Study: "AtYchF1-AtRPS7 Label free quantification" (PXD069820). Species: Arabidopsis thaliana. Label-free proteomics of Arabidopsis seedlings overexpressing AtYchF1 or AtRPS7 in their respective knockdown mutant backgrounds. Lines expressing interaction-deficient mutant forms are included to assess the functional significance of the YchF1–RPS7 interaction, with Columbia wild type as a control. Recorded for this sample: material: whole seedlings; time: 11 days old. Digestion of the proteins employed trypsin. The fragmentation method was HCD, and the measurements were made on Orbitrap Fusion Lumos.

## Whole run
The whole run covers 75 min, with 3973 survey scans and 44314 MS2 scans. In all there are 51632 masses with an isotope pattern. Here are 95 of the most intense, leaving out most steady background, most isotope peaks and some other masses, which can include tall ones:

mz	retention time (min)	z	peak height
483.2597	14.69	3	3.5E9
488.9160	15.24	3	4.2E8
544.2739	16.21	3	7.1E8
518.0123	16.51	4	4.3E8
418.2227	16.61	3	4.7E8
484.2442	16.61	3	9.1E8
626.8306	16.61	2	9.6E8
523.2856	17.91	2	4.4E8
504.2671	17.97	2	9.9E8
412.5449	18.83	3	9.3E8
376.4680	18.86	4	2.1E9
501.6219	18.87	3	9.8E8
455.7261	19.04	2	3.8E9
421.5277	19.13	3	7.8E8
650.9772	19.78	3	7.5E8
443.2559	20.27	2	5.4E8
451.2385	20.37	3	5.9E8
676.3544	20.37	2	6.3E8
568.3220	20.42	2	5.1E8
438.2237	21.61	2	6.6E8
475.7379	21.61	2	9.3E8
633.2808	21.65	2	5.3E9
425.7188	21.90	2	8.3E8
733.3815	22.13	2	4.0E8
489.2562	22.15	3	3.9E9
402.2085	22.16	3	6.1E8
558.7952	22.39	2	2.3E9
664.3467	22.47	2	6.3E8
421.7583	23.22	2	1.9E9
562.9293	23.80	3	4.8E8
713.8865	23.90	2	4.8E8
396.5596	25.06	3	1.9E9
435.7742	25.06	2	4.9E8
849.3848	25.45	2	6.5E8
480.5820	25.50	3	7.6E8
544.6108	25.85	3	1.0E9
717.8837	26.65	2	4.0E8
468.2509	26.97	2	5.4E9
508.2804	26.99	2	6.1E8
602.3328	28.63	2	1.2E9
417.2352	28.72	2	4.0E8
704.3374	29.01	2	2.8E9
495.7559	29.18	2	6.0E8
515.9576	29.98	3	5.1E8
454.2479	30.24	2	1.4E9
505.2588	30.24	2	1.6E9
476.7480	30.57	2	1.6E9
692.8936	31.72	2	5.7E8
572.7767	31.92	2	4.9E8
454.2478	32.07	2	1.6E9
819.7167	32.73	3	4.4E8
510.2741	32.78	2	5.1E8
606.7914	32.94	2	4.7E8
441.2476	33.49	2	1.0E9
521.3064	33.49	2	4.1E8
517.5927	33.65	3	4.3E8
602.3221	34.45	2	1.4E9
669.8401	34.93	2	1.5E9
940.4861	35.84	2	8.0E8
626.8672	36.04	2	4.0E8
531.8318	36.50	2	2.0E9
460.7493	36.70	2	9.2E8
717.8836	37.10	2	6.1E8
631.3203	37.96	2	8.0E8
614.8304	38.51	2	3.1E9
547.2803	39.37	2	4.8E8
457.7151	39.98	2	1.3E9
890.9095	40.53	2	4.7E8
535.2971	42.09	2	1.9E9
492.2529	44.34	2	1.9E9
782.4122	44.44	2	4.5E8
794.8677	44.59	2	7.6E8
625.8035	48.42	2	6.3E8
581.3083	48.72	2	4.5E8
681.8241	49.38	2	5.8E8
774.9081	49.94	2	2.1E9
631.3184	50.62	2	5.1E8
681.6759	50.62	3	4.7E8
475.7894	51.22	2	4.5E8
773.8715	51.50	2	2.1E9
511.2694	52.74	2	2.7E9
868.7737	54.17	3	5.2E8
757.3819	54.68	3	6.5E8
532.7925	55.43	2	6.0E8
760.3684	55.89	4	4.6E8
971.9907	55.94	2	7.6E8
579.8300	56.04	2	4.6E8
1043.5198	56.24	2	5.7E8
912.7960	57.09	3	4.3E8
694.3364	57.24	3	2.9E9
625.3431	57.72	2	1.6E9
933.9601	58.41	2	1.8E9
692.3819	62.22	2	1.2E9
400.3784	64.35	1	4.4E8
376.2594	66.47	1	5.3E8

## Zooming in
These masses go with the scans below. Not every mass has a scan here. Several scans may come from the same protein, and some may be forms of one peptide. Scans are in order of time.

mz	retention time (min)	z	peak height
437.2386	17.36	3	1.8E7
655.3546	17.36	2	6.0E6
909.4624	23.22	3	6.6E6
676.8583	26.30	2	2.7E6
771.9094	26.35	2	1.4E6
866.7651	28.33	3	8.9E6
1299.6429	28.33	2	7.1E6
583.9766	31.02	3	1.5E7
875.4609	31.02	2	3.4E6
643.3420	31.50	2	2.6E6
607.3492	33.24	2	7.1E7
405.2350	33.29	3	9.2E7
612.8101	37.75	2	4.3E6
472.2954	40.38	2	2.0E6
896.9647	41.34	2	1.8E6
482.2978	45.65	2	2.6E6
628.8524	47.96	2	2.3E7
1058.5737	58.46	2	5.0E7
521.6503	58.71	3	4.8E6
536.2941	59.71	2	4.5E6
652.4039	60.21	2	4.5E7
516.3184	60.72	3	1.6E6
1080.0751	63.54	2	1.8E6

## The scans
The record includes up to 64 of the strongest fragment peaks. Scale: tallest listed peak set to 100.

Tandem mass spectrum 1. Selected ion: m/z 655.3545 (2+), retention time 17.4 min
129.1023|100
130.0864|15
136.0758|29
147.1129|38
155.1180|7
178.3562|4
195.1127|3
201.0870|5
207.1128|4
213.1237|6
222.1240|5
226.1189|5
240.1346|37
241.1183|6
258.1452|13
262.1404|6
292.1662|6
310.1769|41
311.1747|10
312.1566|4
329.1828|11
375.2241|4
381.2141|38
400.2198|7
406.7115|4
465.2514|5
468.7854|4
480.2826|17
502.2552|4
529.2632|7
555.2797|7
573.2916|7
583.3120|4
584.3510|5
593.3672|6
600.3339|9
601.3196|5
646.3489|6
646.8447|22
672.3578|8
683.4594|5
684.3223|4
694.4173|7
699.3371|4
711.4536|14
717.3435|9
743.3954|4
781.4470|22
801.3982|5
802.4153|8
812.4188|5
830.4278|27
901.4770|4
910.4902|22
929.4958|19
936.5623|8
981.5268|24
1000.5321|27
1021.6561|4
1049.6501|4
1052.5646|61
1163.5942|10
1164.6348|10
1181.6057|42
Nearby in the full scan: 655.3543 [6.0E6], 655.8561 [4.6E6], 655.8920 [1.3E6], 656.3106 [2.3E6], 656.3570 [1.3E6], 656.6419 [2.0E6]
Likeliest peptide: KEAAESTLVAYK 99%
From: 14-3-3-like protein GF14 psi (GRF3, P42644) (or a close relative)
Ion assignments: y1 147.1129; y2 310.1769; y3 381.2141; y4 480.2826; y5 593.3672; y6 694.4173; y7 781.4470; y8 910.4902; y9 981.5268; y10 1052.5646; y11 1181.6057; b2 258.1452; b3 329.1828; b4 400.2198; b5 529.2632; b7 717.3435; b8 830.4278; b9 929.4958; b9++ 465.2514; b10 1000.5321; b11 1163.5942; y1-H2O 129.1023; y1-NH3 130.0864; y2-H2O 292.1662; b2-H2O 240.1346; b2-NH3 241.1183; b3-H2O 311.1747; b3-NH3 312.1566; b7-H2O 699.3371; b8-H2O 812.4188; b8-H2O++ 406.7115; b11-H2O++ 573.2916; parent-H2O++ 646.3489; parent-NH3++ 646.8447; EA internal 201.0870; imm Y 136.0758

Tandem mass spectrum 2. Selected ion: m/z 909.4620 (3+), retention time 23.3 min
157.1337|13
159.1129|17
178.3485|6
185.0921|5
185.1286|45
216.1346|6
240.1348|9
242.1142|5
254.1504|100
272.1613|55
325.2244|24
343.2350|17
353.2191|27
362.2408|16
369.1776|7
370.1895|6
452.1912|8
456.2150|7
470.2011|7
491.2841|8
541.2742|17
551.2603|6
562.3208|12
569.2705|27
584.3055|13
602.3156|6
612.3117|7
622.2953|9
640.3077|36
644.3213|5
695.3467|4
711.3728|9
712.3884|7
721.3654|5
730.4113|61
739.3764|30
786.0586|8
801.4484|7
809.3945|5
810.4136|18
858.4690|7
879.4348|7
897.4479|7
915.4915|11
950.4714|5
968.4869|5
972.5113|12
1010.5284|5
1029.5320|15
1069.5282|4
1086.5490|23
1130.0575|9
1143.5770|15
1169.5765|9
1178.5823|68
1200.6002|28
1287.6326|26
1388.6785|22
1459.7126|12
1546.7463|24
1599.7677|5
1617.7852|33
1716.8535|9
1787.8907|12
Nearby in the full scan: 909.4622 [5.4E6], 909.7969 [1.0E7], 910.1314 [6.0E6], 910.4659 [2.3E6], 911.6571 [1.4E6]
Likeliest peptide: LASVPSGGGGGVAVASATSGGGGGGGAPAAESKK 99%
From: a variant or close relative of Large ribosomal subunit protein P2y (RPP2B, Q9SLF7)
Ion assignments: y3 362.2408; y4 491.2841; y5 562.3208; y7 730.4113; y8 801.4484; y9 858.4690; y10 915.4915; y11 972.5113; y12 1029.5320; y13 1086.5490; y14 1143.5770; y15 1200.6002; y16 1287.6326; y16++ 644.3213; y17 1388.6785; y18 1459.7126; y19 1546.7463; y20 1617.7852; y20++ 809.3945; y21 1716.8535; y22 1787.8907; y29++ 1130.0575; y30++ 1178.5823; b2 185.1286; b3 272.1613; b13 1010.5284; y13-NH3 1069.5282; y20-H2O 1599.7677; y30-H2O++ 1169.5765; b3-H2O 254.1504; b4-H2O 353.2191; a2 157.1337; PS internal 185.0921; SK internal 216.1346; APA internal 240.1348; PSG internal 242.1142; PAAE internal 369.1776; PAAESK internal 584.3055

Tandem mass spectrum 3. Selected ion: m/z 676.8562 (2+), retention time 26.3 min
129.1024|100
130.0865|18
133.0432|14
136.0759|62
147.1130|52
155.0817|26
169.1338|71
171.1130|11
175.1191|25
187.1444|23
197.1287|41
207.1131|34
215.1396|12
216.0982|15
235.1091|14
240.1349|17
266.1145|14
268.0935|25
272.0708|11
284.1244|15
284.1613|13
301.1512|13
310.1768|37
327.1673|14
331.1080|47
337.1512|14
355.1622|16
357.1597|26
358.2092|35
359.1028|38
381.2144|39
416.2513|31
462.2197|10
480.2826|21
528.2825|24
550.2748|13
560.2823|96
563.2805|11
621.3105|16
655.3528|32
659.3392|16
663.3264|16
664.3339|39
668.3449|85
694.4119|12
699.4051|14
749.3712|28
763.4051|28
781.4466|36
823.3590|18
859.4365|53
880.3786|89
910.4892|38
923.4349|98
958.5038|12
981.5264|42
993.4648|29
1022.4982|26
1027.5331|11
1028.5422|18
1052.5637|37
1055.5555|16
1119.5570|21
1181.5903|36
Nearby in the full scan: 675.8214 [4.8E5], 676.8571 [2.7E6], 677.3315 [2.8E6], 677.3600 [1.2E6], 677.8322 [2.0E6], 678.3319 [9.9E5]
Against scan 1, this peptide measures about 43.00 Da heavier. The peaks in common include that scan's y2, y3, y4, y6, y7, y8, y9 and y10. Moved by the same mass: scan 1's b2 to 301.1512.
Likeliest peptide: [+43.0058]-KEAAESTLVAYK 55%; K[+43.0058]EAAESTLVAYK 35%
From: 14-3-3-like protein GF14 psi (GRF3, P42644) (or a close relative)
Ion assignments for the first candidate: y1 147.1130; y2 310.1768; y3 381.2144; y4 480.2826; y6 694.4119; y7 781.4466; y8 910.4892; y9 981.5264; y10 1052.5637; b2 301.1512; y1-H2O 129.1024; y1-NH3 130.0865; b2-NH3 284.1244; b3-NH3 355.1622; parent-NH3++ 668.3449; imm Y 136.0759

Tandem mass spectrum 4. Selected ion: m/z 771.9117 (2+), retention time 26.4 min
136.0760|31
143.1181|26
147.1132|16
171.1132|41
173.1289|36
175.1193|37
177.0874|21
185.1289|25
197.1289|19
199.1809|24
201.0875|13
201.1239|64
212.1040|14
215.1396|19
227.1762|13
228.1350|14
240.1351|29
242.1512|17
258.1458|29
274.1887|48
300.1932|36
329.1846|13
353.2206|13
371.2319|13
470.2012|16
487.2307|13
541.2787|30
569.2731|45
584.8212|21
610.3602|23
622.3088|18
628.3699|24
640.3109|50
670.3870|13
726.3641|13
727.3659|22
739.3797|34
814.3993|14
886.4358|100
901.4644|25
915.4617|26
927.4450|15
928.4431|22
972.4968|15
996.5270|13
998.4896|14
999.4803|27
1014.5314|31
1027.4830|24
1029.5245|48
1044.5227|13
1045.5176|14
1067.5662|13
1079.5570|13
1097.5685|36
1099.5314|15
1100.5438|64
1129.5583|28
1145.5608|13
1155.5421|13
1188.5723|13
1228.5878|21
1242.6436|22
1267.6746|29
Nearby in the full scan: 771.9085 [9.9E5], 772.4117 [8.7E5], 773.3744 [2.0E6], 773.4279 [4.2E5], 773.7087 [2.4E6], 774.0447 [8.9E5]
Likeliest peptide: EKLASVPSGGGGGVAVAS 90%
From: Large ribosomal subunit protein P2y (RPP2B, Q9SLF7) (or a close relative)
Ion assignments: y2 177.0874; y12 915.4617; y13 1014.5314; b2 258.1458; b3 371.2319; b6 628.3699; b13 1097.5685; b15 1267.6746; y4-H2O 329.1846; y13-H2O 996.5270; b2-H2O 240.1351; b3-H2O 353.2206; b6-H2O 610.3602; b13-H2O 1079.5570

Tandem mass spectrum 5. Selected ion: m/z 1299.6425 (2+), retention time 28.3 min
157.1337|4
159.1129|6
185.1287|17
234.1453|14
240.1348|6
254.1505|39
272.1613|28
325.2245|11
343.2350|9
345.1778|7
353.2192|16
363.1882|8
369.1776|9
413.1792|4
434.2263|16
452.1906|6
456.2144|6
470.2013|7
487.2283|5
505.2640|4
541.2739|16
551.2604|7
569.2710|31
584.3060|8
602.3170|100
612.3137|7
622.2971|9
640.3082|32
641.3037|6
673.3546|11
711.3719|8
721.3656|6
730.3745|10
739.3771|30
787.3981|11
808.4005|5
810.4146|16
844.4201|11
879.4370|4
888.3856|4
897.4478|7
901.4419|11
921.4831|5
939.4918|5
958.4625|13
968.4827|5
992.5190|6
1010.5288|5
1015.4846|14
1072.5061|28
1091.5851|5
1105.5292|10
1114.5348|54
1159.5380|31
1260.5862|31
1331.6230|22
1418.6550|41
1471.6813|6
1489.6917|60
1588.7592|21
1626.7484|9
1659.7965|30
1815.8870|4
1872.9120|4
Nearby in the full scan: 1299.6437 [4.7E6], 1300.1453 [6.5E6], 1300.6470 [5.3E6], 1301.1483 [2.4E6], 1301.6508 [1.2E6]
Compared with scan 2, this peptide measures about 128.09 Da lighter. Recurring here: scan 2's b2, b3 and b13. Moved by the same mass: that scan's y3 to 234.1453 (y2 here), y4 to 363.1882 (y3 here), y5 to 434.2263 (y4 here), y7 to 602.3170 (y6 here), y8 to 673.3546 (y7 here).
Likeliest peptide: LASVPSGGGGGVAVASATSGGGGGGGAPAAESK 99%
From: a variant or close relative of Large ribosomal subunit protein P2y (RPP2B, Q9SLF7)
Ion assignments: y2 234.1453; y3 363.1882; y4 434.2263; y5 505.2640; y6 602.3170; y7 673.3546; y8 730.3745; y9 787.3981; y10 844.4201; y11 901.4419; y12 958.4625; y13 1015.4846; y14 1072.5061; y15 1159.5380; y16 1260.5862; y17 1331.6230; y18 1418.6550; y19 1489.6917; y20 1588.7592; y21 1659.7965; y23 1815.8870; y24 1872.9120; y29++ 1114.5348; b2 185.1287; b3 272.1613; b12 939.4918; b13 1010.5288; y3-H2O 345.1778; y6-H2O 584.3060; y19-H2O 1471.6813; y29-H2O++ 1105.5292; b3-H2O 254.1505; b4-H2O 353.2192; b12-H2O 921.4831; b13-H2O 992.5190; b14-H2O 1091.5851; a2 157.1337; APA internal 240.1348; PAAE internal 369.1776; PSGGGG internal 413.1792

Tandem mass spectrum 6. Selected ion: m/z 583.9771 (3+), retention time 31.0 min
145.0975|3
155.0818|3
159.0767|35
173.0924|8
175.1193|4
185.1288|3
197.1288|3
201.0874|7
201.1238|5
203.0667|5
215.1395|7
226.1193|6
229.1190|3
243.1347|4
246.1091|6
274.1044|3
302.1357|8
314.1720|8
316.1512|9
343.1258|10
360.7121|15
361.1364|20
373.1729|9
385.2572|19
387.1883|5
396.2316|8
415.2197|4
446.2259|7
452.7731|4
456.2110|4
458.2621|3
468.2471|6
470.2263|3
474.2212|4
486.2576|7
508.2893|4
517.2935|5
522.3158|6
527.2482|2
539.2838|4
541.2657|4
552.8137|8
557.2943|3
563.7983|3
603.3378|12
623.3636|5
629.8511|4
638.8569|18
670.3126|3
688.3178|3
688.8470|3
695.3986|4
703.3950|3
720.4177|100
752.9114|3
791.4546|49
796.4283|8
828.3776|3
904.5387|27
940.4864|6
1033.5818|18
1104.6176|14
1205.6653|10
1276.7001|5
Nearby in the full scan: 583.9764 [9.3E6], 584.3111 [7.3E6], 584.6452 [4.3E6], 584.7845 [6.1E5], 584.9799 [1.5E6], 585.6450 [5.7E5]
Likeliest peptide: SASDIATAELAPTHPIR 99%
From: 14-3-3-like protein GF14 psi (GRF3, P42644)
Ion assignments: y1 175.1193; y3 385.2572; y4 522.3158; y5 623.3636; y6 720.4177; y6++ 360.7121; y7 791.4546; y7++ 396.2316; y8 904.5387; y8++ 452.7731; y9 1033.5818; y9++ 517.2935; y10 1104.6176; y10++ 552.8137; y11 1205.6653; y11++ 603.3378; y12 1276.7001; y12++ 638.8569; y13++ 695.3986; y14++ 752.9114; y15++ 796.4283; b2 159.0767; b3 246.1091; b4 361.1364; b5 474.2212; y6-NH3 703.3950; y9-H2O++ 508.2893; y12-H2O++ 629.8511; b4-H2O 343.1258; b5-H2O 456.2110; b6-H2O 527.2482; b9-H2O 828.3776; a5 446.2259; AT-CO internal 145.0975; AT-H2O internal 155.0818; AT internal 173.0924; IA internal 185.1288; AE internal 201.0874; DI-CO internal 201.1238; SD internal 203.0667; EL-CO internal 215.1395; DI internal 229.1190; EL internal 243.1347; ASD internal 274.1044; TAE internal 302.1357; AEL internal 314.1720; SDI internal 316.1512; ATAE internal 373.1729; ASDI internal 387.1883; TAEL internal 415.2197

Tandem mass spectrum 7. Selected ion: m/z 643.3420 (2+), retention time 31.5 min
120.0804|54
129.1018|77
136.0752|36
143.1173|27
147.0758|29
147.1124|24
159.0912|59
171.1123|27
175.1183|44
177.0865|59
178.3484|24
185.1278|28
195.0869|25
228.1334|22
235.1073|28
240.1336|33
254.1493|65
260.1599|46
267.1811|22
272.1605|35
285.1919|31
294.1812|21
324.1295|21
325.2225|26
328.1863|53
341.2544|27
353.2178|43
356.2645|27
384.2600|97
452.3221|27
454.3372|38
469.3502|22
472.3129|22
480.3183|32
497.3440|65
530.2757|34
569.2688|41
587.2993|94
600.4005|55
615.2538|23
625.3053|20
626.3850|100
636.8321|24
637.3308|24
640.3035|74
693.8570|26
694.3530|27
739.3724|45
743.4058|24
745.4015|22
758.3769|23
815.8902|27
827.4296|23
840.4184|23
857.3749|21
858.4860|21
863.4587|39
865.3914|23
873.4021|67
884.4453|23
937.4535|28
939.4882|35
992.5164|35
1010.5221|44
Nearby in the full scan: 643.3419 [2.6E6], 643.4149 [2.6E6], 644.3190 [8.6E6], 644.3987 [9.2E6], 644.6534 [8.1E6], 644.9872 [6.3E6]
Relative to scan 4, this peptide measures about 257.14 Da lighter. Recurring here: that scan's y2. Shifted by that mass: that scan's b13 to 840.4184 (b11 here), b15 to 1010.5221 (b13 here).
Likeliest peptide: LASVPSGGGGGVAVAS 90%
From: Large ribosomal subunit protein P2y (RPP2B, Q9SLF7) (or a close relative)
Ion assignments: y2 177.0865; b2 185.1278; b3 272.1605; b11 840.4184; b12 939.4882; b13 1010.5221; b3-H2O 254.1493; b4-H2O 353.2178; b13-H2O 992.5164

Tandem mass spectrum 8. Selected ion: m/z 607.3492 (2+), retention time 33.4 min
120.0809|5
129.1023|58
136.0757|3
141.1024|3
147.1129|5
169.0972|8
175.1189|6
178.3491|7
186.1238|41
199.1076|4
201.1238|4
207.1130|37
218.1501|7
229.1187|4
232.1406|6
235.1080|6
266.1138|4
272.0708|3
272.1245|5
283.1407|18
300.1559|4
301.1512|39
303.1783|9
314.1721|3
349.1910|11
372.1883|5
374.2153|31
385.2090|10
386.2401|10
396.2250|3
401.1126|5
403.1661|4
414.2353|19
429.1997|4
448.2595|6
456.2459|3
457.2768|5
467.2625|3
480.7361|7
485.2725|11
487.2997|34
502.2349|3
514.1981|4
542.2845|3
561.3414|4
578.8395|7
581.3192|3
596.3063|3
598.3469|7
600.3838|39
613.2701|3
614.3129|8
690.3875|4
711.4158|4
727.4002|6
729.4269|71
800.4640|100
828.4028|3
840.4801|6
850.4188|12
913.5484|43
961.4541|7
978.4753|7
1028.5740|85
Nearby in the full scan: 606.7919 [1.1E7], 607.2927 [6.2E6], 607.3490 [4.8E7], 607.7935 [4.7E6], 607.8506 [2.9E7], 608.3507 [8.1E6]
Likeliest peptide: GKDLAELIAAGR 99%
From: Large ribosomal subunit protein P2y (RPP2B, Q9SLF7) (or a close relative)
Ion assignments: y1 175.1189; y2 232.1406; y3 303.1783; y4 374.2153; y5 487.2997; y6 600.3838; y7 729.4269; y8 800.4640; y9 913.5484; y9++ 457.2768; y10 1028.5740; y11++ 578.8395; b2 186.1238; b3 301.1512; b4 414.2353; b5 485.2725; b6 614.3129; b7 727.4002; b8 840.4801; y7-H2O 711.4158; b2-NH3 169.0972; b3-H2O 283.1407; b4-H2O 396.2250; b5-H2O 467.2625; b6-H2O 596.3063; a4 386.2401; parent-H2O++ 598.3469; DL-CO internal 201.1238; DL internal 229.1187; DLA internal 300.1559; LAE internal 314.1721; DLAE internal 429.1997
Looks chimeric with: SFQC[+57.0215]ELVMAK (2+, m/z 606.79): y1 147.1129; y2 218.1501; b2 235.1080; y3 349.1910; y4 448.2595; y5 561.3414; y6 690.3875; y7 850.4188; y8 978.4753

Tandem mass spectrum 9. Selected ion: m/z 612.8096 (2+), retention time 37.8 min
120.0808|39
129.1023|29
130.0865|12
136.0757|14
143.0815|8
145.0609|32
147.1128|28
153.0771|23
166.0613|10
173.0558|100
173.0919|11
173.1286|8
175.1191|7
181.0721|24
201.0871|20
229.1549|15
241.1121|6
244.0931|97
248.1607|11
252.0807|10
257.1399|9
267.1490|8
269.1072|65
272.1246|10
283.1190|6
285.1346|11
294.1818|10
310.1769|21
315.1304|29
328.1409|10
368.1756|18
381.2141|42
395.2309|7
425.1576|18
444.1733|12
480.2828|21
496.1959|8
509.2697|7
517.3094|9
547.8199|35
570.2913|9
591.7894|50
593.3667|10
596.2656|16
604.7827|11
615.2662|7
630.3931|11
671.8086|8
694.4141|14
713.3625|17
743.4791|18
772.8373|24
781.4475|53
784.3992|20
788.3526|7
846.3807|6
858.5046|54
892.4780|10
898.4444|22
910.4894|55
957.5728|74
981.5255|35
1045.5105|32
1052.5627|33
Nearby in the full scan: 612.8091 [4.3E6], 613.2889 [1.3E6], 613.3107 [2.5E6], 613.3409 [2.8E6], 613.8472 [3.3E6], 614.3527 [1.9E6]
Compared with scan 1, the neutral mass is about 85.09 Da lighter. Shared peaks include that scan's y3, y4, y5, y6, y7, y8, y9 and y10. Shifted by that mass: that scan's b2 to 173.0558 (b1 here), b3 to 244.0931 (b2 here), b4 to 315.1304 (b3 here), b5 to 444.1733 (b4 here).
Likeliest peptide: [+43.0058]-EAAESTLVAYK 90%
From: 14-3-3-like protein GF14 psi (GRF3, P42644) (or a close relative)
Ion assignments: y1 147.1128; y2 310.1769; y3 381.2141; y4 480.2828; y5 593.3667; y6 694.4141; y7 781.4475; y8 910.4894; y9 981.5255; y10 1052.5627; b1 173.0558; b2 244.0931; b3 315.1304; b4 444.1733; y1-H2O 129.1023; y1-NH3 130.0865; y8-H2O 892.4780; a1 145.0609; AA internal 143.0815; AE-CO internal 173.0919; AE internal 201.0871; AAE internal 272.1246; imm Y 136.0757

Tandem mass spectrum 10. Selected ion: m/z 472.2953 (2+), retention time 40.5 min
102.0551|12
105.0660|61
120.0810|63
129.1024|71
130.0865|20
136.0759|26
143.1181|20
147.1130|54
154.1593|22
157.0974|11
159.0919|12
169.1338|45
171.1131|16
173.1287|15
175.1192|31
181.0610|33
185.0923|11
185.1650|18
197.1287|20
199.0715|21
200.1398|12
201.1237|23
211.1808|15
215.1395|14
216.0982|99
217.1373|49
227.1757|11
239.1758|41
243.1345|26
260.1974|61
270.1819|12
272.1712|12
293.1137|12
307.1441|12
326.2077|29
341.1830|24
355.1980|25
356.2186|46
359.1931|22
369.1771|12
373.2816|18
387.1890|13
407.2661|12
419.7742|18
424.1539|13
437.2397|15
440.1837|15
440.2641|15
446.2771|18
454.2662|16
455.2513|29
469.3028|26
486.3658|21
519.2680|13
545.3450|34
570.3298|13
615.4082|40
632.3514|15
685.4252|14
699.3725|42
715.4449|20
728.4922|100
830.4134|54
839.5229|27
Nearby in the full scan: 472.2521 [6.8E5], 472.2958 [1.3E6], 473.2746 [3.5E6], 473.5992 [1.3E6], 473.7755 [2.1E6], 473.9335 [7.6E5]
Likeliest peptide: SQIELLLK 99%
From: Large ribosomal subunit protein P2y (RPP2B, Q9SLF7) (or a close relative)
Ion assignments: y1 147.1130; y2 260.1974; y3 373.2816; y4 486.3658; y5 615.4082; y6 728.4922; b2 216.0982; y1-H2O 129.1024; y1-NH3 130.0865; y7-NH3 839.5229; y7-H2O++ 419.7742; b2-NH3 199.0715; IEL internal 356.2186; IELL internal 469.3028; imm E 102.0551

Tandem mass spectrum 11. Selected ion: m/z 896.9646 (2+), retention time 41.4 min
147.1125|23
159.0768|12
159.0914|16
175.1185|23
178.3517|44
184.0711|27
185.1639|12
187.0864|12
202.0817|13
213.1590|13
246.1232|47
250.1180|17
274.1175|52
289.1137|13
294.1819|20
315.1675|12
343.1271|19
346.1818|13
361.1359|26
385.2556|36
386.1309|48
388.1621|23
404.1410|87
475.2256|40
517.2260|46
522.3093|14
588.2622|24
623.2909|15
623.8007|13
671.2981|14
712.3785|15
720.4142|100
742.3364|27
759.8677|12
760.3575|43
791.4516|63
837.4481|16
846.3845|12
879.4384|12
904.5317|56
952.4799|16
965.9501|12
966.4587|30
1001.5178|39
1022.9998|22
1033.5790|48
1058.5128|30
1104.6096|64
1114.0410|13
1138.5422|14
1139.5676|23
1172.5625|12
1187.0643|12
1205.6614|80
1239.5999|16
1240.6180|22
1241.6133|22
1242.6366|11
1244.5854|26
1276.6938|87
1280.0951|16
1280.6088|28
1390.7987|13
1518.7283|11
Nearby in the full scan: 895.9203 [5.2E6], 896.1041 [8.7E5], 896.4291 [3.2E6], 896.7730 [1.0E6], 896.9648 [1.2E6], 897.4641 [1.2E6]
Relative to scan 6, this peptide measures about 43.01 Da heavier. The peaks in common include that scan's y4, y6, y7, y8, y9, y10, y11 and y12. Shifted by that mass: that scan's b2 to 202.0817, b3 to 289.1137, b4 to 404.1410, b5 to 517.2260.
Likeliest peptide: [+43.0058]-SASDIATAELAPTHPIR 85%
From: 14-3-3-like protein GF14 psi (GRF3, P42644)
Ion assignments: y1 175.1185; y3 385.2556; y4 522.3093; y6 720.4142; y7 791.4516; y8 904.5317; y9 1033.5790; y10 1104.6096; y11 1205.6614; y12 1276.6938; b2 202.0817; b3 289.1137; b4 404.1410; b5 517.2260; b6 588.2622; b2-H2O 184.0711; b4-H2O 386.1309; b7-H2O 671.2981; b8-H2O 742.3364; AS internal 159.0768

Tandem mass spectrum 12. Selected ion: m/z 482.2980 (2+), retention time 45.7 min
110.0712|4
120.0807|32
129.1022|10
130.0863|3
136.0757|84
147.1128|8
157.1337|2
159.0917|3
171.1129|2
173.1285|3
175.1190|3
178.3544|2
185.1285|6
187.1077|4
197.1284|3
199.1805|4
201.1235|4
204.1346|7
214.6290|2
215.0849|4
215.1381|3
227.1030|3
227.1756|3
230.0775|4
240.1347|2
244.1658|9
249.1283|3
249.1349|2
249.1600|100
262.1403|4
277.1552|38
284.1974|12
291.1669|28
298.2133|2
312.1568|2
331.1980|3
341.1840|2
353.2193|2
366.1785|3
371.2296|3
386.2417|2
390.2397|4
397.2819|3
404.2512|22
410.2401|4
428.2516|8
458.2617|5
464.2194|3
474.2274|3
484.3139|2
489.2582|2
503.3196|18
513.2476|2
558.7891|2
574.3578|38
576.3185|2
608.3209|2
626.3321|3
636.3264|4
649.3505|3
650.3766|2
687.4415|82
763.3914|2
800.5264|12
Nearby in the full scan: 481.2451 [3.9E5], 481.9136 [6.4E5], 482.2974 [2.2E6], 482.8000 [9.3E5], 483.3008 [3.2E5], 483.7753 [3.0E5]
Likeliest peptide: YLLAVLSGK 99%
From: Large ribosomal subunit protein P2y (RPP2B, Q9SLF7)
Ion assignments: y1 147.1128; y2 204.1346; y3 291.1669; y4 404.2512; y5 503.3196; y6 574.3578; y7 687.4415; y8 800.5264; b2 277.1552; b3 390.2397; y1-H2O 129.1022; y1-NH3 130.0863; y2-NH3 187.1077; y4-H2O 386.2417; a2 249.1600; LA-CO internal 157.1337; AV internal 171.1129; LS-CO internal 173.1285; LA internal 185.1285; LL-CO internal 199.1805; LS internal 201.1235; LL internal 227.1756; LAV internal 284.1974; LLA internal 298.2133; AVLS internal 371.2296; LLAV internal 397.2819; imm Y 136.0757

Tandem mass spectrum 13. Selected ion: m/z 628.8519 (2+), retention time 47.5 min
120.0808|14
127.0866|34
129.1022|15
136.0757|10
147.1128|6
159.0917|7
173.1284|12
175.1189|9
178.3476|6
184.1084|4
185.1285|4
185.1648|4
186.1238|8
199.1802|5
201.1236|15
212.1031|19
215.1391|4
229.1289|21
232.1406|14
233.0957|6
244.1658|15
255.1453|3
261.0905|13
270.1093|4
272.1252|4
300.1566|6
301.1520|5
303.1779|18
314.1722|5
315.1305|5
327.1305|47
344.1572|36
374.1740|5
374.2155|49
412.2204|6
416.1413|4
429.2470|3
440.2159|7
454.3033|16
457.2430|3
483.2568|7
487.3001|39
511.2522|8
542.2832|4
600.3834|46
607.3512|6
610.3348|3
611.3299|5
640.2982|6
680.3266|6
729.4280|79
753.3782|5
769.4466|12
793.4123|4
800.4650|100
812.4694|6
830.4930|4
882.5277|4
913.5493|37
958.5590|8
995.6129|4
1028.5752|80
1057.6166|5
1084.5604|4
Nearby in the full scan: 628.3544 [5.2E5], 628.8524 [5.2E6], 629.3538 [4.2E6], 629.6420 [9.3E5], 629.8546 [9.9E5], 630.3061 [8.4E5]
Against scan 8, the neutral mass is about 43.01 Da heavier. Recurring here: scan 8's y3, y4, y5, y6, y7, y8, y9 and y10. Moved by the same mass: scan 8's b2 to 229.1289, b3 to 344.1572, b4 to 457.2430.
Likeliest peptide: GK[+43.0058]DLAELIAAGR 65%; [+43.0058]-GKDLAELIAAGR 25%
From: Large ribosomal subunit protein P2y (RPP2B, Q9SLF7) (or a close relative)
Ion assignments for the first candidate: y1 175.1189; y2 232.1406; y3 303.1779; y4 374.2155; y5 487.3001; y6 600.3834; y7 729.4280; y8 800.4650; y9 913.5493; y10 1028.5752; b2 229.1289; b3 344.1572; b4 457.2430; b2-NH3 212.1031; b3-NH3 327.1305; b4-NH3 440.2159; b5-NH3 511.2522; b6-NH3 640.2982; b7-NH3 753.3782; a4 429.2470; LA internal 185.1285; DLA internal 300.1566; LAE internal 314.1722

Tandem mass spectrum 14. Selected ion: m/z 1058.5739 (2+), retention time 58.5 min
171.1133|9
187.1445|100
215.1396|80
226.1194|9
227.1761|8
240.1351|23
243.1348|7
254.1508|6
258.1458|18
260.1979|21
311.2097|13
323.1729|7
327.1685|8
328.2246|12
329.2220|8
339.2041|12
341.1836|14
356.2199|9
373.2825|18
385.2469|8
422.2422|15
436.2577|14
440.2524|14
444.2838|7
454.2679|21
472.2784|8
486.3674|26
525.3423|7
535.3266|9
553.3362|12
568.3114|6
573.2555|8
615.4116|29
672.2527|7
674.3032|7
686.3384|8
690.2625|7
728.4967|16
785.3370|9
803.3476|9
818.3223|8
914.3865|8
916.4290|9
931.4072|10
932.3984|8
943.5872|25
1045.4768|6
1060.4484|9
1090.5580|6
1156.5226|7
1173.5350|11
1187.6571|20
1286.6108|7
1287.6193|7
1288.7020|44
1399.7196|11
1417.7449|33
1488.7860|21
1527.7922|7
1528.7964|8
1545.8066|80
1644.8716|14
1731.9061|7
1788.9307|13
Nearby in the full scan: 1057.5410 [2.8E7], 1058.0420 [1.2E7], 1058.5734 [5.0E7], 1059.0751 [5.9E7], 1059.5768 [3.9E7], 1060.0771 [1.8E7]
Against scan 10, this peptide measures about 1172.56 Da heavier. The peaks in common include scan 10's y2, y3, y4, y5 and y6.
Likeliest peptide: TILGSVGAETEDSQIELLLK 99%
From: Large ribosomal subunit protein P2y (RPP2B, Q9SLF7)
Ion assignments: y2 260.1979; y3 373.2825; y4 486.3674; y5 615.4116; y6 728.4967; y8 943.5872; y10 1187.6571; y11 1288.7020; y12 1417.7449; y13 1488.7860; y14 1545.8066; y15 1644.8716; y16 1731.9061; y17 1788.9307; b2 215.1396; b3 328.2246; b4 385.2469; b5 472.2784; y14-H2O 1527.7922; b5-H2O 454.2679; b6-H2O 553.3362; a2 187.1445; a5 444.2838; LG internal 171.1133; IL internal 227.1761; LGS-H2O internal 240.1351; IE internal 243.1348; LGS internal 258.1458; IEL internal 356.2199; y14-H2O 13C 1528.7964

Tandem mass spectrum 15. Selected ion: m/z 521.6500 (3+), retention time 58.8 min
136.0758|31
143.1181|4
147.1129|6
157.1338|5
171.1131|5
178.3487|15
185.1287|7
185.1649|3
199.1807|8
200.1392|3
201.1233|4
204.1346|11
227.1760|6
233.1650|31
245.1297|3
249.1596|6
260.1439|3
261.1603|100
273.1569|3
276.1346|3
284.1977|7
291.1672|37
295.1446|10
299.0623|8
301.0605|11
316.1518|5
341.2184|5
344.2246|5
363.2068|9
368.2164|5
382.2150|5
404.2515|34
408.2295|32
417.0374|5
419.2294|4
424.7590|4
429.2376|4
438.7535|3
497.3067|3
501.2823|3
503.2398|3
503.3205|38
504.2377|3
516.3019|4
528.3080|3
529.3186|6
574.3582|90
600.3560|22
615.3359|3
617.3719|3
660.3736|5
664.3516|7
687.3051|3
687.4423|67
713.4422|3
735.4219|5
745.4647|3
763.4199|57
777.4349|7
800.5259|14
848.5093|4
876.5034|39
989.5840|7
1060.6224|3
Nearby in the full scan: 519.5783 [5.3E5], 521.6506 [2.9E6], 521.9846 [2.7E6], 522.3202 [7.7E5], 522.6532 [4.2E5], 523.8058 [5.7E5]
Against scan 12, this peptide measures about 599.35 Da heavier. The peaks in common include scan 12's y1, y2, y3, y4, y5, y6, y7 and y8. Moved by the same mass: scan 12's b2 to 876.5034 (b8 here), b3 to 989.5840 (b9 here).
Likeliest peptide: MKVVAAYLLAVLSGK 99%
From: Large ribosomal subunit protein P2y (RPP2B, Q9SLF7)
Ion assignments: y1 147.1129; y2 204.1346; y3 291.1672; y4 404.2515; y5 503.3205; y6 574.3582; y7 687.4423; y7++ 344.2246; y8 800.5259; b2 260.1439; b5 529.3186; b6 600.3560; b7 763.4199; b7++ 382.2150; b8 876.5034; b8++ 438.7535; b9 989.5840; b10 1060.6224; y3-H2O 273.1569; a7 735.4219; a8 848.5093; VA-CO internal 143.1181; LA-CO internal 157.1338; VA internal 171.1131; LA internal 185.1287; LL-CO internal 199.1807; LS internal 201.1233; LL internal 227.1760; LAV internal 284.1977; VVAA internal 341.2184; AAYL internal 419.2294; imm Y 136.0758

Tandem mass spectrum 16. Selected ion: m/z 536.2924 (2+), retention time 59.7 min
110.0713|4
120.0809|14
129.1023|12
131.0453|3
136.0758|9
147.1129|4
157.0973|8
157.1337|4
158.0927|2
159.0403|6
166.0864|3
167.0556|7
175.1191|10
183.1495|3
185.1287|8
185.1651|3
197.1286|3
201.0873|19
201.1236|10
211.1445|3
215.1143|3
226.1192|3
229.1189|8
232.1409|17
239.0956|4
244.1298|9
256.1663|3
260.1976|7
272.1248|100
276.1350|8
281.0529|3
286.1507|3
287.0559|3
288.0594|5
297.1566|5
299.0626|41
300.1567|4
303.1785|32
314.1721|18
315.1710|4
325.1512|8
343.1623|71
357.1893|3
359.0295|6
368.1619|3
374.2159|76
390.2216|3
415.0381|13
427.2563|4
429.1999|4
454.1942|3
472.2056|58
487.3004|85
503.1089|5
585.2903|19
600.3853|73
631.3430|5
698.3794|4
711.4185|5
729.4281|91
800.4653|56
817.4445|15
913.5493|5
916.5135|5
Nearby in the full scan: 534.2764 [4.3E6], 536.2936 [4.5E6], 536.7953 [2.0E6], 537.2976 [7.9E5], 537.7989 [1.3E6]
Against scan 8, this peptide measures about 142.11 Da lighter. Shared peaks include scan 8's y2, y3, y4, y5, y6, y7, y8 and y9. Shifted by that mass: that scan's b3 to 159.0403 (b1 here), b4 to 272.1248 (b2 here), b5 to 343.1623 (b3 here), b6 to 472.2056 (b4 here), b7 to 585.2903 (b5 here).
Likeliest peptide: [+43.0058]-DLAELIAAGR 90%
From: Large ribosomal subunit protein P2y (RPP2B, Q9SLF7) (or a close relative)
Ion assignments: y1 175.1191; y2 232.1409; y3 303.1785; y4 374.2159; y5 487.3004; y6 600.3853; y7 729.4281; y8 800.4653; y9 913.5493; b1 159.0403; b2 272.1248; b3 343.1623; b4 472.2056; b5 585.2903; b6 698.3794; y1-NH3 158.0927; y2-NH3 215.1143; y3-NH3 286.1507; y4-NH3 357.1893; y7-H2O 711.4185; b3-H2O 325.1512; b4-H2O 454.1942; a1 131.0453; a2 244.1298; a3 315.1710; LA-CO internal 157.1337; LA internal 185.1287; AE internal 201.0873; IAA internal 256.1663; LAE internal 314.1721; LAEL internal 427.2563

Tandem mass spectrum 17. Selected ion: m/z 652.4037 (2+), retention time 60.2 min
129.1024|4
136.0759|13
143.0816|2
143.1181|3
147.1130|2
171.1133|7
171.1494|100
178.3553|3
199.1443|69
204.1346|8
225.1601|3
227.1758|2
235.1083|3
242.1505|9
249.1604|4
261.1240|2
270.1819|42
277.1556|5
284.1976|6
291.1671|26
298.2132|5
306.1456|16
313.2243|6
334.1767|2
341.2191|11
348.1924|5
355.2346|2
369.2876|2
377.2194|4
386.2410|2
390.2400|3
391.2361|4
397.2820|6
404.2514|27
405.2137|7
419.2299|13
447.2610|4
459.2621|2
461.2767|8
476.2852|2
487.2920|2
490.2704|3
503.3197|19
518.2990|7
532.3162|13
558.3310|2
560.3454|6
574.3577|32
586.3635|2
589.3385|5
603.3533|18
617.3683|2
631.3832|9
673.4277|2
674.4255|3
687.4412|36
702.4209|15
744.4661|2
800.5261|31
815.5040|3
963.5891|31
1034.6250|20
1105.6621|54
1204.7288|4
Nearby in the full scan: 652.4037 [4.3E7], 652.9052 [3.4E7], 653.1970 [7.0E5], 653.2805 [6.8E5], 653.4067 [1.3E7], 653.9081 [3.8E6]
Compared with scan 15, this peptide measures about 259.14 Da lighter. The peaks in common include that scan's y1, y2, y3, y4, y5, y6, y7 and y8. Shifted by that mass: that scan's b5 to 270.1819 (b3 here), b6 to 341.2191 (b4 here), b8 to 617.3683 (b6 here).
Likeliest peptide: VVAAYLLAVLSGK 99%
From: Large ribosomal subunit protein P2y (RPP2B, Q9SLF7)
Ion assignments: y1 147.1130; y2 204.1346; y3 291.1671; y4 404.2514; y5 503.3197; y6 574.3577; y7 687.4412; y8 800.5261; y9 963.5891; y10 1034.6250; y11 1105.6621; y12 1204.7288; b2 199.1443; b3 270.1819; b4 341.2191; b6 617.3683; y1-H2O 129.1024; y4-H2O 386.2410; a2 171.1494; a4 313.2243; AA internal 143.0816; VA-CO internal 143.1181; VA internal 171.1133; LL internal 227.1758; AY internal 235.1083; VAA internal 242.1505; YL-CO internal 249.1604; YL internal 277.1556; LAV internal 284.1976; LLA internal 298.2132; AAY internal 306.1456; AYL internal 348.1924; YLL internal 390.2400; LLAV internal 397.2820; VAAY internal 405.2137; AAYL internal 419.2299; AYLL internal 461.2767; imm Y 136.0759

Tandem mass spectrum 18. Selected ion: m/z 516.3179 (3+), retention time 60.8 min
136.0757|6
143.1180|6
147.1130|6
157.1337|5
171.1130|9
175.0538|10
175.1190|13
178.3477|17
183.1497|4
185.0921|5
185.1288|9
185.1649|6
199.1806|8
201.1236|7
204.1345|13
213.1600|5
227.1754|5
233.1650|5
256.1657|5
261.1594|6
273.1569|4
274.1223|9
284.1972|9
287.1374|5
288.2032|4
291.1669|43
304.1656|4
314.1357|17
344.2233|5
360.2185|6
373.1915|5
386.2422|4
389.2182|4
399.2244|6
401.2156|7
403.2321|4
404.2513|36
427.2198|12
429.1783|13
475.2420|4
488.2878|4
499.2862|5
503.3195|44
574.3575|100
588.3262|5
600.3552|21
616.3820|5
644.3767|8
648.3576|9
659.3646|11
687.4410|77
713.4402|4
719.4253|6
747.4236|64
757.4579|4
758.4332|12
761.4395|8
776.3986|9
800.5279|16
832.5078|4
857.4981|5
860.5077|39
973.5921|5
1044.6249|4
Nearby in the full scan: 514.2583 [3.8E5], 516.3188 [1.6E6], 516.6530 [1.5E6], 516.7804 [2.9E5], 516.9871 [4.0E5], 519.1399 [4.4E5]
Likeliest peptide: MKVVAAFLLAVLSGK 99%
From: a variant or close relative of Large ribosomal subunit protein P2y (RPP2B, Q9SLF7)
Ion assignments: y1 147.1130; y2 204.1345; y3 291.1669; y4 404.2513; y5 503.3195; y6 574.3575; y7 687.4410; y7++ 344.2233; y8 800.5279; b6 600.3552; b7 747.4236; b8 860.5077; b9 973.5921; b10 1044.6249; y3-H2O 273.1569; y4-H2O 386.2422; a7 719.4253; a8 832.5078; VA-CO internal 143.1180; LA-CO internal 157.1337; VA internal 171.1130; LA internal 185.1288; VL-CO internal 185.1649; LL-CO internal 199.1806; LS internal 201.1236; VL internal 213.1600; LL internal 227.1754; FL-CO internal 233.1650; FL internal 261.1594; LAV internal 284.1972; VAAF internal 389.2182; AAFL internal 403.2321

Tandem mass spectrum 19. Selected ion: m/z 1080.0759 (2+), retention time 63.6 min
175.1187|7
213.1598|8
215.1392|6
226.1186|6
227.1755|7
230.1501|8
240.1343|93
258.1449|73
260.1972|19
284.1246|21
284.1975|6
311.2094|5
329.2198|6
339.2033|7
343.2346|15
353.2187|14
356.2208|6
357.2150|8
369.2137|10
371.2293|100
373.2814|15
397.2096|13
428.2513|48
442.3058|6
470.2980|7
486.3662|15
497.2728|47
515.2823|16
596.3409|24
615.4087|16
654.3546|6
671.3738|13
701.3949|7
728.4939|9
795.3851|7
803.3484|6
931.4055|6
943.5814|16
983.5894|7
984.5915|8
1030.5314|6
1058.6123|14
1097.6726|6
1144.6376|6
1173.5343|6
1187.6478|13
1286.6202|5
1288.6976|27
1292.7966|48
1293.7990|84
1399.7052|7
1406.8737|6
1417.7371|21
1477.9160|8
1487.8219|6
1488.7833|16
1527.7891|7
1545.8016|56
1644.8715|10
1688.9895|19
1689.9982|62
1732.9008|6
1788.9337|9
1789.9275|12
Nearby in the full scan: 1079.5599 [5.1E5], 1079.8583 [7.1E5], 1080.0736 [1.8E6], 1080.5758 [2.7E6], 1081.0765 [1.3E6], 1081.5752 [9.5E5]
Against scan 14, this peptide measures about 43.00 Da heavier. Shared peaks include scan 14's y8, y10, y11, y12, y13, y14, y15 and y17. Moved by the same mass: scan 14's b2 to 258.1449, b3 to 371.2293, b4 to 428.2513, b5 to 515.2823.
Likeliest peptide: [+43.0058]-TILGSVGAETEDSQIELLLK 90%
From: Large ribosomal subunit protein P2y (RPP2B, Q9SLF7)
Ion assignments: y2 260.1972; y3 373.2814; y4 486.3662; y5 615.4087; y6 728.4939; y8 943.5814; y9 1058.6123; y10 1187.6478; y11 1288.6976; y12 1417.7371; y13 1488.7833; y14 1545.8016; y15 1644.8715; y17 1788.9337; b2 258.1449; b3 371.2293; b4 428.2513; b5 515.2823; b7 671.3738; y14-H2O 1527.7891; b2-H2O 240.1343; b3-H2O 353.2187; b5-H2O 497.2728; b6-H2O 596.3409; a2 230.1501; a3 343.2346; IL internal 227.1755; ILG internal 284.1975; IEL internal 356.2208; LGSV internal 357.2150; y17 13C 1789.9275

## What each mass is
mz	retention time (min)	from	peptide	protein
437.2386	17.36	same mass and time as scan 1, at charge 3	KEAAESTLVAYK	GRF3 (or a close relative)
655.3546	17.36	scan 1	KEAAESTLVAYK	GRF3 (or a close relative)
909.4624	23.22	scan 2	LASVPSGGGGGVAVASATSGGGGGGGAPAAESKK	a variant or close relative of RPP2B
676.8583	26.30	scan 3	[+43.0058]-KEAAESTLVAYK (site uncertain)	GRF3 (or a close relative)
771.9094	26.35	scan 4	EKLASVPSGGGGGVAVAS	RPP2B (or a close relative)
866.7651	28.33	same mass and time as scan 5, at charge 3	LASVPSGGGGGVAVASATSGGGGGGGAPAAESK	a variant or close relative of RPP2B
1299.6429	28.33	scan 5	LASVPSGGGGGVAVASATSGGGGGGGAPAAESK	a variant or close relative of RPP2B
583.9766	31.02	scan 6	SASDIATAELAPTHPIR	GRF3
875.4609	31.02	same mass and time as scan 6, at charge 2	SASDIATAELAPTHPIR	GRF3
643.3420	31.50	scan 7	LASVPSGGGGGVAVAS	RPP2B (or a close relative)
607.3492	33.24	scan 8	GKDLAELIAAGR	RPP2B (or a close relative)
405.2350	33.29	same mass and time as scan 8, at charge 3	GKDLAELIAAGR	RPP2B (or a close relative)
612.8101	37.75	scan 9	[+43.0058]-EAAESTLVAYK	GRF3 (or a close relative)
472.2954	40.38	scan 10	SQIELLLK	RPP2B (or a close relative)
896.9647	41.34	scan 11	[+43.0058]-SASDIATAELAPTHPIR	GRF3
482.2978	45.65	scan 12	YLLAVLSGK	RPP2B
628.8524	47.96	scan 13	GK[+43.0058]DLAELIAAGR (site uncertain)	RPP2B (or a close relative)
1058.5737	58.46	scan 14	TILGSVGAETEDSQIELLLK	RPP2B
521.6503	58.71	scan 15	MKVVAAYLLAVLSGK	RPP2B
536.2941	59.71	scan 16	[+43.0058]-DLAELIAAGR	RPP2B (or a close relative)
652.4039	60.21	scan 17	VVAAYLLAVLSGK	RPP2B
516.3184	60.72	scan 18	MKVVAAFLLAVLSGK	a variant or close relative of RPP2B
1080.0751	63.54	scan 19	[+43.0058]-TILGSVGAETEDSQIELLLK	RPP2B

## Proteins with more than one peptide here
- Scans 1, 3, 6, 9 and 11: 3 peptides of 14-3-3-like protein GF14 psi (GRF3, P42644). These scans cover residues 144-172 of its 255 residues. 2 of the peptides could also come from a close relative.
- Scans 2, 4, 5, 7, 8, 10, 12, 13, 14, 15, 16, 17, 18 and 19: 12 peptides of Large ribosomal subunit protein P2y (RPP2B, Q9SLF7) or of its close relatives.